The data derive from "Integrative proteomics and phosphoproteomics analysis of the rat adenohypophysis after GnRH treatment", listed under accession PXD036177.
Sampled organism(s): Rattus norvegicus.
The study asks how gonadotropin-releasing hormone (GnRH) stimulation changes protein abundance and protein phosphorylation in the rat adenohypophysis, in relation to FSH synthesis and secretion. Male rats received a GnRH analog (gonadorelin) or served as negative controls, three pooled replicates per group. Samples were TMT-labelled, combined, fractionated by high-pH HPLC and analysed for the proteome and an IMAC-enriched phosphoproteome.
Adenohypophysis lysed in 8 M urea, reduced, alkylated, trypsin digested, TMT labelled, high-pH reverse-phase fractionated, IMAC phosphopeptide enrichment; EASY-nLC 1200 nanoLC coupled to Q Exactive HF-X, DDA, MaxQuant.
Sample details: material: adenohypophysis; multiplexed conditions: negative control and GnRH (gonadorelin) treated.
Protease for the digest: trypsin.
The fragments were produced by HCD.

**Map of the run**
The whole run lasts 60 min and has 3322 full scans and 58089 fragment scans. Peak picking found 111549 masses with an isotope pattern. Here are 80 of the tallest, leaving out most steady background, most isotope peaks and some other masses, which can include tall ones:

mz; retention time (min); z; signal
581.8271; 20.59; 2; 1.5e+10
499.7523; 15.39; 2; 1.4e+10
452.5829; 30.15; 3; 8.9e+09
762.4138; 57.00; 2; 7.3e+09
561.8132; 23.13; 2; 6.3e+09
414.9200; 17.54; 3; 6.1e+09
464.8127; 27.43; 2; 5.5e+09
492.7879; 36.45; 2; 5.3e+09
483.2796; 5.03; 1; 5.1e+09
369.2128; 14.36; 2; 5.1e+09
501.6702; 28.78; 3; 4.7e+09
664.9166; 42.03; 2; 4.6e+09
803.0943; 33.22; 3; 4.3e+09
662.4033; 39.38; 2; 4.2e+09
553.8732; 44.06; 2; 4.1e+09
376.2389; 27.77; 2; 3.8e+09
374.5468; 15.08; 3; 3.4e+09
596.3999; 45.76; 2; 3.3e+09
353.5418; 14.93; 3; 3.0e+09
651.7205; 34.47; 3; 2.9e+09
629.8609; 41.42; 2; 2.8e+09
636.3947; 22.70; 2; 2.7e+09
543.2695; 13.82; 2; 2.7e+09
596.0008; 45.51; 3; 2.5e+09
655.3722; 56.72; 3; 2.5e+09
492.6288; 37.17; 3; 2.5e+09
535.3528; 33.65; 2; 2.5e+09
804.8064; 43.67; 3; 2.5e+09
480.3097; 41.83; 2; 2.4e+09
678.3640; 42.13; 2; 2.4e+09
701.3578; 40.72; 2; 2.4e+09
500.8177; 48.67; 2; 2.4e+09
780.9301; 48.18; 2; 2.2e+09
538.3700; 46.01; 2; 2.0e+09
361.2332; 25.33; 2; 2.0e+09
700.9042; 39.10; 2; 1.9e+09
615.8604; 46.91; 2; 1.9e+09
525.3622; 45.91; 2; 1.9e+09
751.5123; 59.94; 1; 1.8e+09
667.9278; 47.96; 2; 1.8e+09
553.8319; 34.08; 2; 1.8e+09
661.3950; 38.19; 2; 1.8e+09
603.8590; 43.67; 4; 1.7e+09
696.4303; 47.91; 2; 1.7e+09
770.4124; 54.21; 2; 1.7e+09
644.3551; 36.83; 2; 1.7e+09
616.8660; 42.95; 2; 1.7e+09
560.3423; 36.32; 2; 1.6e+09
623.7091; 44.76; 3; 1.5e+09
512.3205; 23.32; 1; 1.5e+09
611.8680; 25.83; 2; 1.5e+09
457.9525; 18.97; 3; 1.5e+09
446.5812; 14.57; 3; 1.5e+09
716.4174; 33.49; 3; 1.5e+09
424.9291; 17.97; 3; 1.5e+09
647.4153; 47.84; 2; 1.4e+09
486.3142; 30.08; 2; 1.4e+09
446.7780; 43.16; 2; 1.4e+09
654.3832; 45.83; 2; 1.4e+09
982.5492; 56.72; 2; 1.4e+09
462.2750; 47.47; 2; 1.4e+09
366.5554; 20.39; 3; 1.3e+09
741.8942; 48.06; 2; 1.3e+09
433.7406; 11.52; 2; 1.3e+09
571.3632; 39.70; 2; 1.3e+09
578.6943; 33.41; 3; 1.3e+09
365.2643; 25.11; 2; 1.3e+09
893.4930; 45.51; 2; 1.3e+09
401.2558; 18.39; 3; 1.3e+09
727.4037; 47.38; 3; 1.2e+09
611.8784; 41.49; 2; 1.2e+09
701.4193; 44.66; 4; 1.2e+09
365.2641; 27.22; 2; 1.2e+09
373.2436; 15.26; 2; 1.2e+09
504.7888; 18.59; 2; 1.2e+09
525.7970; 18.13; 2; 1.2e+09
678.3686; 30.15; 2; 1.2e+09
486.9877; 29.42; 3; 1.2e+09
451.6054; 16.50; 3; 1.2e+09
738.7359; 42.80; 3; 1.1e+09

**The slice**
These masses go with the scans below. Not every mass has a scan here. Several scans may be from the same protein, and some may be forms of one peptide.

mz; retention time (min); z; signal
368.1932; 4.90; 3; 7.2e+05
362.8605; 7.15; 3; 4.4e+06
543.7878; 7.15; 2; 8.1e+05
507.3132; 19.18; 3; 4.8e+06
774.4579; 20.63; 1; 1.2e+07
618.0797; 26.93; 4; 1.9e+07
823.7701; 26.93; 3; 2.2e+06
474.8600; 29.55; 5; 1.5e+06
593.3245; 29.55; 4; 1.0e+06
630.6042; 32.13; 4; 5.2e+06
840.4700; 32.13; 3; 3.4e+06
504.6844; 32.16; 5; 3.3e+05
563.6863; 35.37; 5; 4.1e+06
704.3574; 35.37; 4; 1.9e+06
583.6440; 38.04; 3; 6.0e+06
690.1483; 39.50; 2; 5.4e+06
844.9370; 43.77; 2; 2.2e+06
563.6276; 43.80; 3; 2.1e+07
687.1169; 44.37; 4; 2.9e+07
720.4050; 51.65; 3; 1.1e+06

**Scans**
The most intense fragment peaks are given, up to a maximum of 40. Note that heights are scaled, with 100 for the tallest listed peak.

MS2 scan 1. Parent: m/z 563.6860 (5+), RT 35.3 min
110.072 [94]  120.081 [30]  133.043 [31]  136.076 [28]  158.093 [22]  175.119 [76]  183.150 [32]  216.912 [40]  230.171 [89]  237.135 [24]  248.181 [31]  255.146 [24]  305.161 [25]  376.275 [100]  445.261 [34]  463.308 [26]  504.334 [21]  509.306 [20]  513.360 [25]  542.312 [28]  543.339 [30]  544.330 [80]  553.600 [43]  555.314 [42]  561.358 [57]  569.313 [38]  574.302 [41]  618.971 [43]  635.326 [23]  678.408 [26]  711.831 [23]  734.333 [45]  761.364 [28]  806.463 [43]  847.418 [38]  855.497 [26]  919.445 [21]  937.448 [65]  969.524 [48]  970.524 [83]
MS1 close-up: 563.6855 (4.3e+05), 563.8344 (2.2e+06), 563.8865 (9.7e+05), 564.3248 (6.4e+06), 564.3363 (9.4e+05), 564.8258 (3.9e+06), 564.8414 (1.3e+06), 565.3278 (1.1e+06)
Ion assignments:
  175.119 y1 +R
  569.313 y5
  711.831 y13²⁺
  761.364 y14²⁺ +V
  553.600 y15³⁺ +H
  618.971 y17³⁺ +PV
  445.261 b2 +(+229.16)-SQ
  574.302 b3 +E
  734.333 b4 +C(+57.02)
  847.418 b5 +L
  937.448 b15²⁺
  158.093 y1-NH3
  919.445 y17-NH3²⁺
  110.072 imm. H
  133.043 imm. C(cam)
  230.171 tag ion
Hits: {"(+229.16)-SQEC(+57.02)LIPVHVDGDGHC(+57.02)LVHAVSR": "secure"}
Protein: Deubiquitinating protein VCPIP1 (Vcpip1, Q8CF97)

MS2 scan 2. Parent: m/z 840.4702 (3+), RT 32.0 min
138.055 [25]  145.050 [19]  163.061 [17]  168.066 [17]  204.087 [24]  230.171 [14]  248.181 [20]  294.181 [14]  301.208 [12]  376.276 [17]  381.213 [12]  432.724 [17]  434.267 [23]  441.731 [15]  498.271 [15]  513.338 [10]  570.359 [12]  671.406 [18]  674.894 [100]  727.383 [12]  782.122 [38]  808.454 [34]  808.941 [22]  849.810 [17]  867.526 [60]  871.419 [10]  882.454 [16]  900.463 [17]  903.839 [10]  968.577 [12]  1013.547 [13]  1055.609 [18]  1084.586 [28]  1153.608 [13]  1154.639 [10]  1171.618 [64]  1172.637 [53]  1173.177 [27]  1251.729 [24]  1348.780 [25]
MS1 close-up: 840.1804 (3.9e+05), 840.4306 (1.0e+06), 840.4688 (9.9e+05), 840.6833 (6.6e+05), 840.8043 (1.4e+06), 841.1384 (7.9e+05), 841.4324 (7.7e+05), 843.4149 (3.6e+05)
Ion assignments:
  376.276 y1 +K(+229.16)
  513.338 y2 +H
  570.359 y3 +G
  671.406 y4 +T
  867.526 y6 +PV
  434.267 y6²⁺
  968.577 y7 +T
  1055.609 y8 +S
  1251.729 y10 +PV
  1348.780 y11 +P
  674.894 y11²⁺
  301.208 b1 +(+229.16)-A
  900.463 b8
  1013.547 b9 +I
  1084.586 b10 +A
  1171.618 b11 +S
  882.454 b8-H2O
  1153.608 b11-H2O
  294.181 internal-PPV
  381.213 internal-SPPV
  230.171 tag ion
Hits: {"(+229.16)-APPGSSSSIASPPVSTPVTGHK(+229.16)": "secure"}
Protein: Lipoma-preferred partner homolog (Lpp, Q5XI07)

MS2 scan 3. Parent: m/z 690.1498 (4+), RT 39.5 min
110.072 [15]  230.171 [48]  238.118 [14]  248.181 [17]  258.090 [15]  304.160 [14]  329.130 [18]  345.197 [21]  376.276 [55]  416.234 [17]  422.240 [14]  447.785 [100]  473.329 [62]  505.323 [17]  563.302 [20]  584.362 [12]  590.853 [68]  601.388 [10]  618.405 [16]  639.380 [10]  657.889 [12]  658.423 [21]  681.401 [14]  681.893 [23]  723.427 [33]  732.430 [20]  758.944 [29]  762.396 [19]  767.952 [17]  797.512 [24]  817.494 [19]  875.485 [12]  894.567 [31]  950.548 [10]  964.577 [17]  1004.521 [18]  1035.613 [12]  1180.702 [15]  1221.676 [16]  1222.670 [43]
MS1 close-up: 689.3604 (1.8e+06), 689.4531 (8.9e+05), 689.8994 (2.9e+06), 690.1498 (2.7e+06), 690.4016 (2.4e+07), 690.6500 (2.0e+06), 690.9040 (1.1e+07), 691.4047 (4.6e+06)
Ion assignments:
  376.276 y1 +K(+229.16)
  473.329 y2 +P
  601.388 y3 +Q
  797.512 y5 +PV
  894.567 y6 +P
  447.785 y6²⁺
  1180.702 b6
  590.853 b6²⁺
  639.380 b7²⁺ +P
  732.430 b9²⁺ +VS
  767.952 b10²⁺ +A
  584.362 y3-NH3
  723.427 b9-H2O²⁺
  758.944 b10-H2O²⁺
  258.090 internal-PC(+57.02)
  329.130 internal-APC(+57.02)
  422.240 internal-PPVQ
  230.171 tag ion
Hits: {"(+229.16)-K(+229.16)TYITDPVSAPC(+57.02)APPVQPK(+229.16) via the M+1 peak": "secure"}
Protein: Lipoma-preferred partner homolog (Lpp, Q5XI07)

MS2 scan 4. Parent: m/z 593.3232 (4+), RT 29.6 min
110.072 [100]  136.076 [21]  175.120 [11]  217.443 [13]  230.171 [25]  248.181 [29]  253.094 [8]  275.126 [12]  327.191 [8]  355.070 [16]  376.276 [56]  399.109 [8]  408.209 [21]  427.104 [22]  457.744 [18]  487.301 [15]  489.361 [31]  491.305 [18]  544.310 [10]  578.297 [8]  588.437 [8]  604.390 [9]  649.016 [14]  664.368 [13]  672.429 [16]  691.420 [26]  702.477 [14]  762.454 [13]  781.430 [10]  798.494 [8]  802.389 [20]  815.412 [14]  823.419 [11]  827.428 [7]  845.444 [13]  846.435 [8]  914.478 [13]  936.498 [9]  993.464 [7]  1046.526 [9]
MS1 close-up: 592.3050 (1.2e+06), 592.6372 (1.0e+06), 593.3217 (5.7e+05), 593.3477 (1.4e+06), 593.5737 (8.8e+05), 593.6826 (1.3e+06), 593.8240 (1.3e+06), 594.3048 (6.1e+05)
Ion assignments:
  175.120 y1 +R
  781.430 y14²⁺
  845.444 y15²⁺ +Q
  544.310 b3 +(+229.16)-AWG
  110.072 imm. H
  230.171 tag ion
Hits: {"(+229.16)-AWGHQDTESLRPAHILGPR": "uncertain"}
Protein: Sulfhydryl oxidase (Qsox2, D3ZP13), if the peptide is right

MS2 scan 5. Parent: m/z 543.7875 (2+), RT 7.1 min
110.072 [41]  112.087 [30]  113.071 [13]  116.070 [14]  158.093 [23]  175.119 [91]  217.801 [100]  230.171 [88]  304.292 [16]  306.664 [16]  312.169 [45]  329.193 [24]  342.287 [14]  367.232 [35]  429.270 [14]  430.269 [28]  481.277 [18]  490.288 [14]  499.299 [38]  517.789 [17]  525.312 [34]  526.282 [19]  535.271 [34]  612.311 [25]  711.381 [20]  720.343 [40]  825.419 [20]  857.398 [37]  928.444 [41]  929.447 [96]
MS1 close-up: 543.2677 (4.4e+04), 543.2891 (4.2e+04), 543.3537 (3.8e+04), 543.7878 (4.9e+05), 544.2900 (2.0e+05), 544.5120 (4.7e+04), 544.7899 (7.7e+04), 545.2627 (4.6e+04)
Ion assignments:
  175.119 y1 +R
  720.343 y6
  367.232 b1 +(+229.16)-H
  481.277 b2 +N
  612.311 b3 +M
  711.381 b4 +V
  825.419 b5 +N
  158.093 y1-NH3
  535.271 p-NH3²⁺
  110.072 imm. H
  112.087 imm. R-NH3
  230.171 tag ion
Hits: {"(+229.16)-HNMVNSR": "secure"}
Protein: Sulfhydryl oxidase (Qsox2, D3ZP13)

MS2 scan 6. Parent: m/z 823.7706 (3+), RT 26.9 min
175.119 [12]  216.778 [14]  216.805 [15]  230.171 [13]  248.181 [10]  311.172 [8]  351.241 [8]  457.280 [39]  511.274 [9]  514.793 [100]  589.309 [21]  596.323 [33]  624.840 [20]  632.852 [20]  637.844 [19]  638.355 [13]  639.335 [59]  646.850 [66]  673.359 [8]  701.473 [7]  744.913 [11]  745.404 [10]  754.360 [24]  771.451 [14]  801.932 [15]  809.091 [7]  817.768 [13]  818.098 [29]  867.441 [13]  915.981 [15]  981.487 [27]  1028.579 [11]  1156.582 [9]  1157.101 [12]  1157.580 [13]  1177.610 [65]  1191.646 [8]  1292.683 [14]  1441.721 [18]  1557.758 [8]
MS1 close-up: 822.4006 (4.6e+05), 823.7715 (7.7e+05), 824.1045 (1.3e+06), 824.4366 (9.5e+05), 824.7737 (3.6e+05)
Ion assignments:
  175.119 y1 +R
  511.274 y4 +HAQ
  639.335 y6 +GA
  754.360 y7 +D
  867.441 y8 +I
  981.487 y9 +N
  1177.610 y11 +PV
  589.309 y11²⁺
  1441.721 y13 +YT
  701.473 b2 +(+229.16)-K(+229.16)N
  351.241 b2²⁺
  457.280 b4²⁺ +PD
  1028.579 b5 +D
  514.793 b5²⁺
  1191.646 b6 +Y
  596.323 b6²⁺
  1292.683 b7 +T
  646.850 b7²⁺
  744.913 b9²⁺ +PV
  801.932 b10²⁺ +N
  915.981 b12²⁺ +ID
  637.844 b7-H2O²⁺
  817.768 p-H2O³⁺
  818.098 p-NH3³⁺
  311.172 internal-PVN
  230.171 tag ion
Hits: {"(+229.16)-K(+229.16)NPDDYTPVNIDGAHAQR": "secure"}
Protein: Deubiquitinating protein VCPIP1 (Vcpip1, Q8CF97)

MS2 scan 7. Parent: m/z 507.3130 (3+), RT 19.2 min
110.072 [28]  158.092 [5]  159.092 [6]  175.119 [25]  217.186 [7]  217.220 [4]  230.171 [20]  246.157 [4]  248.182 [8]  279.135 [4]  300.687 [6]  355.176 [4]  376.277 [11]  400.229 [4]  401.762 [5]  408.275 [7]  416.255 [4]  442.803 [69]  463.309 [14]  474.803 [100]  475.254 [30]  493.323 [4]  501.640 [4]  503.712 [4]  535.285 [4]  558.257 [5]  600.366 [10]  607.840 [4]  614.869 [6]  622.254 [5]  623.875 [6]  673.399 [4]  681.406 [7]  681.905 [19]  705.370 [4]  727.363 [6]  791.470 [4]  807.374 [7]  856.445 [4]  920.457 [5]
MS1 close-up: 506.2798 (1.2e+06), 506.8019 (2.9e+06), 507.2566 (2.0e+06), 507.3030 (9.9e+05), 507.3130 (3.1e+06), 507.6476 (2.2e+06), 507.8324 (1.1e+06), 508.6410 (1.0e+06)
Ion assignments:
  175.119 y1 +R
  535.285 y5
  408.275 b3²⁺ +(+229.16)-K(+229.16)VE
  493.323 b5²⁺ +AV
  623.875 b8²⁺ +SSS
  158.092 y1-NH3
  614.869 b8-H2O²⁺
  501.640 p-NH3³⁺
  230.171 tag ion
Hits: {"(+229.16)-K(+229.16)VEAVSSSVR": "favoured"}
Protein: Deubiquitinating protein VCPIP1 (Vcpip1, Q8CF97), if the peptide is right

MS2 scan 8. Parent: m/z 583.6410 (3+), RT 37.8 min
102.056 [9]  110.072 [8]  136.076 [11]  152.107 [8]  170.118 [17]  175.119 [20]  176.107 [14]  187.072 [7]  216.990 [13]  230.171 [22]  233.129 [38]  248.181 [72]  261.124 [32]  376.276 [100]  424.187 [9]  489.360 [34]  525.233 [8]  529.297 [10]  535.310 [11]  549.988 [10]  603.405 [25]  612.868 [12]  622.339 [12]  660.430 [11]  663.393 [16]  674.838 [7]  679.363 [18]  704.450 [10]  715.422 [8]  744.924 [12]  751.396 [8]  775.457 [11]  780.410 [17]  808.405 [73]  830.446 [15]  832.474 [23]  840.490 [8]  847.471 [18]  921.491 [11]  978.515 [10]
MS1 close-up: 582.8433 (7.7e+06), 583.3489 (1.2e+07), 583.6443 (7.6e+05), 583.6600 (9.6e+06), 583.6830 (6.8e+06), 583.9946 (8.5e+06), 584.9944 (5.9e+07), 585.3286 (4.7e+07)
Ion assignments: -
Hits: none found

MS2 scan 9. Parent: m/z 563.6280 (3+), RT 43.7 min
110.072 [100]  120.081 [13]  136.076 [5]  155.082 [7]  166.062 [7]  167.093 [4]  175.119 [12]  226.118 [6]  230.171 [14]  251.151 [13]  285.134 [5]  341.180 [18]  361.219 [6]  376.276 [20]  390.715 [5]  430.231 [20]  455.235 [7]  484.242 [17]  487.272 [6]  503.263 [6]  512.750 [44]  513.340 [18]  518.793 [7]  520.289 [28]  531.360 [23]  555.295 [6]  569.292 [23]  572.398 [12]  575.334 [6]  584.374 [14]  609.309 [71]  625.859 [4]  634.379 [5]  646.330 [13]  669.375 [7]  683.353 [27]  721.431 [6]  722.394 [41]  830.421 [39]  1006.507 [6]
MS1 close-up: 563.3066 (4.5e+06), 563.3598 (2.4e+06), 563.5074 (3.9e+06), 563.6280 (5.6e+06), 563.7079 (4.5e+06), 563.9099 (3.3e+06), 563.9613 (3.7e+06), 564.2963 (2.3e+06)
Ion assignments:
  175.119 y1 +R
  520.289 y4 +PTF
  683.353 y5 +Y
  830.421 y6 +F
  484.242 y7²⁺ +H
  609.309 b3 +(+229.16)-TYD
  722.394 b4 +I
  430.231 b5²⁺ +H
  503.263 y4-NH3
  251.151 internal-IH
  285.134 internal-HF
  110.072 imm. H
  120.081 imm. F
  136.076 imm. Y
  230.171 tag ion
Hits: {"(+229.16)-TYDIHFYPTFR": "secure"}
Protein: Sulfhydryl oxidase (Qsox2, D3ZP13)

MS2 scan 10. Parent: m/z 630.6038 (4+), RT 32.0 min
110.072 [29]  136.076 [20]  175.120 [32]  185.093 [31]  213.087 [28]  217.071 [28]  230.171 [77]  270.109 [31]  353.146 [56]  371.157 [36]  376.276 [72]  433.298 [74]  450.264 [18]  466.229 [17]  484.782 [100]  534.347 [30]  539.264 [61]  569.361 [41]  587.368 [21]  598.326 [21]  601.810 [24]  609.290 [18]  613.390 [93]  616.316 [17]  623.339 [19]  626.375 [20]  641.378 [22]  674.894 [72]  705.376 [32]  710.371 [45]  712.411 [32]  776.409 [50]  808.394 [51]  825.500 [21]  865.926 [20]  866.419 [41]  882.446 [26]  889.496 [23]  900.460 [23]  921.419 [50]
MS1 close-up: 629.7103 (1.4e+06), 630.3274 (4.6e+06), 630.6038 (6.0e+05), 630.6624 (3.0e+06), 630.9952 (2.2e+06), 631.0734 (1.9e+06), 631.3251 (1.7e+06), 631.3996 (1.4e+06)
The same neutral mass as scan 2, in a different charge state and at about the same time. Recurring here: scan 2's b8, y1 and y11²⁺.
Ion assignments:
  376.276 y1 +K(+229.16)
  626.375 y10²⁺
  674.894 y11²⁺ +P
  450.264 y11³⁺
  900.460 b8
  882.446 b8-H2O
  110.072 imm. H
  230.171 tag ion
Hits: {"(+229.16)-APPGSSSSIASPPVSTPVTGHK(+229.16)": "uncertain"}
Protein: Lipoma-preferred partner homolog (Lpp, Q5XI07), if the peptide is right

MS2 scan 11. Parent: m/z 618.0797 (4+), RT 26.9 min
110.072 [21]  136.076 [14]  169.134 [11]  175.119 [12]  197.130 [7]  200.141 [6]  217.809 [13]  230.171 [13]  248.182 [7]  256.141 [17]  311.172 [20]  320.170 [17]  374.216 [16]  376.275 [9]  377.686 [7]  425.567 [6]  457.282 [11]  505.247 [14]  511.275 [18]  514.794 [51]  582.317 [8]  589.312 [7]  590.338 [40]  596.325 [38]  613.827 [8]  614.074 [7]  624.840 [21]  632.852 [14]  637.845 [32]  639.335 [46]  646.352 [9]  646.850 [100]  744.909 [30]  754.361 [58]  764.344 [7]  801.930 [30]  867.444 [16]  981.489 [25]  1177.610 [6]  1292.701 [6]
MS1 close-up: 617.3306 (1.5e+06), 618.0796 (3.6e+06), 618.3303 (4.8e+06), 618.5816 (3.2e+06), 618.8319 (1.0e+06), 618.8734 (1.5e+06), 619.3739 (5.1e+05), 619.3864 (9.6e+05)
Same neutral mass as scan 6, at another charge and at about the same time. Shared peaks include scan 6's y1, y4, y6, y7, y8, y9, y11 and y11²⁺.
Ion assignments:
  175.119 y1 +R
  374.216 y3 +AQ
  511.275 y4 +H
  256.141 y4²⁺
  582.317 y5 +A
  639.335 y6 +G
  320.170 y6²⁺
  754.361 y7 +D
  377.686 y7²⁺
  867.444 y8 +I
  981.489 y9 +N
  1177.610 y11 +PV
  589.312 y11²⁺
  457.282 b4²⁺
  514.794 b5²⁺ +D
  596.325 b6²⁺ +Y
  1292.701 b7 +T
  646.850 b7²⁺
  744.909 b9²⁺ +PV
  801.930 b10²⁺ +N
  637.845 b7-H2O²⁺
  613.827 p-NH3⁴⁺
  169.134 internal-PV-CO
  197.130 internal-PV
  311.172 internal-PVN
  110.072 imm. H
  136.076 imm. Y
  230.171 tag ion
  614.074 p-NH3⁴⁺ isotope
Hits: {"(+229.16)-K(+229.16)NPDDYTPVNIDGAHAQR": "secure"}
Protein: Deubiquitinating protein VCPIP1 (Vcpip1, Q8CF97)

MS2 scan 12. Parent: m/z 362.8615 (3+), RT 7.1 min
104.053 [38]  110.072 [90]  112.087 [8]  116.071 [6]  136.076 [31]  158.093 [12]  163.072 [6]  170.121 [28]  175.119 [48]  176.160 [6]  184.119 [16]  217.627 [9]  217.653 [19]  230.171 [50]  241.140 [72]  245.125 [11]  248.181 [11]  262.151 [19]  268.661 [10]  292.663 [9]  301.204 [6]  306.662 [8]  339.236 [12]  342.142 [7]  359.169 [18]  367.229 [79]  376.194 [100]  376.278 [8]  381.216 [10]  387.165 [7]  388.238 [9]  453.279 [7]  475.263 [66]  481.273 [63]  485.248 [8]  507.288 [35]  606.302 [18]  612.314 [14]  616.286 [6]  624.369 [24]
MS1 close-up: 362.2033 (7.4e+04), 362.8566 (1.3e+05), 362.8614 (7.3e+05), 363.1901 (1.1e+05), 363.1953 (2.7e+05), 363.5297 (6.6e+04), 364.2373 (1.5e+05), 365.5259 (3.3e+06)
The same neutral mass as scan 5, in a different charge state and at about the same time. Shared peaks include scan 5's b1, b2, b3 and y1.
Ion assignments:
  175.119 y1 +R
  262.151 y2 +S
  376.194 y3 +N
  475.263 y4 +V
  606.302 y5 +M
  367.229 b1 +(+229.16)-H
  184.119 b1²⁺
  481.273 b2 +N
  241.140 b2²⁺
  612.314 b3 +M
  306.662 b3²⁺
  158.093 y1-NH3
  245.125 y2-NH3
  359.169 y3-NH3
  339.236 a1
  453.279 a2
  104.053 imm. M
  110.072 imm. H
  112.087 imm. R-NH3
  230.171 tag ion
Hits: {"(+229.16)-HNMVNSR": "secure"}
Protein: Sulfhydryl oxidase (Qsox2, D3ZP13)

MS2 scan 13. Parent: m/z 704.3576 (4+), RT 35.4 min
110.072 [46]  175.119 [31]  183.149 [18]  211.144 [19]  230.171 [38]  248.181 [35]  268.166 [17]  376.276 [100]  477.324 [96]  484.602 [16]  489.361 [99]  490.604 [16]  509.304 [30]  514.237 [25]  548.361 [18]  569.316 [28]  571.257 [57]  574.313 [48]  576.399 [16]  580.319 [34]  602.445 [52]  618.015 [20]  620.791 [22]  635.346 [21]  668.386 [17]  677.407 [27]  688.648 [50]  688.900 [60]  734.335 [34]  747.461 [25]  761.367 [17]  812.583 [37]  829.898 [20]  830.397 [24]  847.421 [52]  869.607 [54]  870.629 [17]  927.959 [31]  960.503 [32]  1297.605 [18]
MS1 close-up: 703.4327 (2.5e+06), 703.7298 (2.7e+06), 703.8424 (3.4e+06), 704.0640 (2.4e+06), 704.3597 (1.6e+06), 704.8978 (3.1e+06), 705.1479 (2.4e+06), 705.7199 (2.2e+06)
Same neutral mass as scan 1, at another charge and at about the same time. Recurring here: that scan's b4, b5, y1, y5 and y14²⁺.
Ion assignments:
  175.119 y1 +R
  569.316 y5
  668.386 y6 +V
  761.367 y14²⁺
  829.898 y15²⁺ +H
  927.959 y17²⁺ +PV
  734.335 b4
  847.421 b5 +L
  960.503 b6 +I
  830.397 b5-NH3
  110.072 imm. H
  230.171 tag ion
Hits: {"(+229.16)-SQEC(+57.02)LIPVHVDGDGHC(+57.02)LVHAVSR": "probable"}
Protein: Deubiquitinating protein VCPIP1 (Vcpip1, Q8CF97)

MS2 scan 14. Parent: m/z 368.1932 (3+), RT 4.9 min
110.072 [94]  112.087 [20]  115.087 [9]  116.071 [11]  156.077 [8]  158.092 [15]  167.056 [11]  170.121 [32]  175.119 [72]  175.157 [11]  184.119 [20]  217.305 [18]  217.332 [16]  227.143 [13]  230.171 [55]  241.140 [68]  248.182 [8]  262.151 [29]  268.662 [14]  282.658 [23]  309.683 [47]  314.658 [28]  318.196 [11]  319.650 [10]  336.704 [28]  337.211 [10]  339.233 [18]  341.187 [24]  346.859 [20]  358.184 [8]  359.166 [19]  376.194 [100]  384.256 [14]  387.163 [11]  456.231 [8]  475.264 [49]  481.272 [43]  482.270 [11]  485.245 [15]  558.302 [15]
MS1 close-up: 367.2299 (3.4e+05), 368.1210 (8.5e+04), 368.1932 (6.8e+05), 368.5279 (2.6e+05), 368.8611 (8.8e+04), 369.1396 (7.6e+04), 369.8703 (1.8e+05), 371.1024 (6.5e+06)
Relative to scan 12, the neutral mass is about 16.00 Da heavier. The peaks in common include scan 12's b1²⁺, b2, b2²⁺, y1, y2, y3 and y4. Shifted by that mass, divided by the ion's charge: that scan's b3²⁺ to 314.658.
Ion assignments:
  175.119 y1 +R
  262.151 y2 +S
  376.194 y3 +N
  475.264 y4 +V
  184.119 b1²⁺ +(+229.16)-H
  481.272 b2 +N
  241.140 b2²⁺
  314.658 b3²⁺ +M(+15.99)
  158.092 y1-NH3
  358.184 y3-H2O
  359.166 y3-NH3
  558.302 y5-CH4SO
  339.233 a1
  346.859 p-CH4SO³⁺
  110.072 imm. H
  112.087 imm. R-NH3
  230.171 tag ion
Hits: {"(+229.16)-HNM(+15.99)VNSR": "secure"}
Protein: Sulfhydryl oxidase (Qsox2, D3ZP13)

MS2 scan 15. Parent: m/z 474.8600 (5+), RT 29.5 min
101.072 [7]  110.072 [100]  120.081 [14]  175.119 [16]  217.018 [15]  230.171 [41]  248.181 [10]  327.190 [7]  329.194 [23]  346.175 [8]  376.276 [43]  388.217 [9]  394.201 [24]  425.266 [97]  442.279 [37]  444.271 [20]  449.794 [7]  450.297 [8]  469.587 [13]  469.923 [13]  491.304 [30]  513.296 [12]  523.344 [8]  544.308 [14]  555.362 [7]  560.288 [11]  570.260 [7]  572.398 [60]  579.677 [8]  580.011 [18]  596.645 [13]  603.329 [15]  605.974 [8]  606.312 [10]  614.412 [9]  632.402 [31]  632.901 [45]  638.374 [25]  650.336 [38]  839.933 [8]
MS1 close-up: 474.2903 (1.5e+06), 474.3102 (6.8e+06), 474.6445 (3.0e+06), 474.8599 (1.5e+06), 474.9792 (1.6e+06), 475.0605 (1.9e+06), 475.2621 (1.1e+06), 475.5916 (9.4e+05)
Ion assignments:
  175.119 y1 +R
  329.194 y3 +GP
  442.279 y4 +L
  555.362 y5 +I
  544.308 b3 +(+229.16)-AWG
  839.933 b13²⁺
  560.288 b13³⁺
  605.974 b14³⁺ +H
  101.072 imm. Q
  110.072 imm. H
  230.171 tag ion
  606.312 b14³⁺ isotope
Hits: {"(+229.16)-AWGHQDTESLRPAHILGPR": "probable"}
Protein: Sulfhydryl oxidase (Qsox2, D3ZP13)

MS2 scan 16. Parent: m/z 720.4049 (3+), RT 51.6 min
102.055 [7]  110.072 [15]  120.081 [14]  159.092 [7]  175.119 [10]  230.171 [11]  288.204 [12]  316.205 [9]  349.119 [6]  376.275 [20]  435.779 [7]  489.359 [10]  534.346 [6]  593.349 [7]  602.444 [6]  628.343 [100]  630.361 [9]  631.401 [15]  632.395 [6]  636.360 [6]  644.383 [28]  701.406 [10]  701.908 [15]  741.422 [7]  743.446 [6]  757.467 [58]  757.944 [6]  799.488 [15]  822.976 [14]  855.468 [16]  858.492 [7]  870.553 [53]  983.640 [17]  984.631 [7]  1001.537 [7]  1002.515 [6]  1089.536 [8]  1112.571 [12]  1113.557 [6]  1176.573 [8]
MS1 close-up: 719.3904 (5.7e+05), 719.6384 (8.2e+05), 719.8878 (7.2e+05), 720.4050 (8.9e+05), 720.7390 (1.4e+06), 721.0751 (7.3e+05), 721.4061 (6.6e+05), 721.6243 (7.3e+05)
Ion assignments:
  175.119 y1 +R
  288.204 y2 +L
  628.343 y6
  741.422 y7 +L
  855.468 y8 +N
  1002.515 y9 +M(+15.99)
  1089.536 y10 +S
  1176.573 y11 +S
  644.383 b4
  757.467 b5 +L
  870.553 b6 +L
  983.640 b7 +L
  1112.571 y11-CH4SO
  349.119 internal-SM(+15.99)N
  102.055 imm. E
  230.171 tag ion
Hits: {"(+229.16)-LDSVLLLSSM(+15.99)NLPGGELR": "secure"}
Protein: Exosome complex component RRP4 (Exosc2, A6JU28)

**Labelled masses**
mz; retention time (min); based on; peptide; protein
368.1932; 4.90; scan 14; (+229.16)-HNM(+15.99)VNSR; Qsox2
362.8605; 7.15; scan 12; (+229.16)-HNMVNSR; Qsox2
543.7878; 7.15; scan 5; (+229.16)-HNMVNSR; Qsox2
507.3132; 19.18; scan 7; (+229.16)-K(+229.16)VEAVSSSVR (uncertain); Vcpip1, if the peptide is right
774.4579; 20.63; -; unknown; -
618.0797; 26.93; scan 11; (+229.16)-K(+229.16)NPDDYTPVNIDGAHAQR; Vcpip1
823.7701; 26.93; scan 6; (+229.16)-K(+229.16)NPDDYTPVNIDGAHAQR; Vcpip1
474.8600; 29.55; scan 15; (+229.16)-AWGHQDTESLRPAHILGPR; Qsox2
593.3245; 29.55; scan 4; (+229.16)-AWGHQDTESLRPAHILGPR (uncertain); Qsox2, if the peptide is right
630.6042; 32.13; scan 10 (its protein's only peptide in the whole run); (+229.16)-APPGSSSSIASPPVSTPVTGHK(+229.16) (uncertain); Lpp, if the peptide is right (rests on one peptide)
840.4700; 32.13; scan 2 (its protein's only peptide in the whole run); (+229.16)-APPGSSSSIASPPVSTPVTGHK(+229.16); Lpp (rests on one peptide)
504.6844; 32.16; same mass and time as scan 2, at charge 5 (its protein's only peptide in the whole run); (+229.16)-APPGSSSSIASPPVSTPVTGHK(+229.16); Lpp (rests on one peptide)
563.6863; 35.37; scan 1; (+229.16)-SQEC(+57.02)LIPVHVDGDGHC(+57.02)LVHAVSR; Vcpip1
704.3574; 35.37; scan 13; (+229.16)-SQEC(+57.02)LIPVHVDGDGHC(+57.02)LVHAVSR; Vcpip1
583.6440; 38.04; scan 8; unknown; -
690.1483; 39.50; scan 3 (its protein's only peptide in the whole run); (+229.16)-K(+229.16)TYITDPVSAPC(+57.02)APPVQPK(+229.16) via the M+1 peak; Lpp (rests on one peptide)
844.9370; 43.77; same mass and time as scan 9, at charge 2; (+229.16)-TYDIHFYPTFR; Qsox2
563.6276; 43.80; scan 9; (+229.16)-TYDIHFYPTFR; Qsox2
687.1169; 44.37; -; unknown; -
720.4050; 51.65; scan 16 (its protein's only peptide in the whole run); (+229.16)-LDSVLLLSSM(+15.99)NLPGGELR; Exosc2 (rests on one peptide)

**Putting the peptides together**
- Scans 1, 6, 11 and 13: 2 peptides of Deubiquitinating protein VCPIP1 (Vcpip1, Q8CF97). These scans cover residues 203-225 and 657-674 of its 1221 residues. Scan 7 may belong here too.
- Scans 2 and 3: 2 peptides of Lipoma-preferred partner homolog (Lpp, Q5XI07). These scans cover residues 142-163 and 350-368 of its 632 residues. Scan 10 may belong here too.
- Scans 5, 9, 12, 14 and 15: 3 peptides of Sulfhydryl oxidase (Qsox2, D3ZP13). These scans cover residues 177-187, 552-558 and 644-662 of its 742 residues. Scan 4 may belong here too.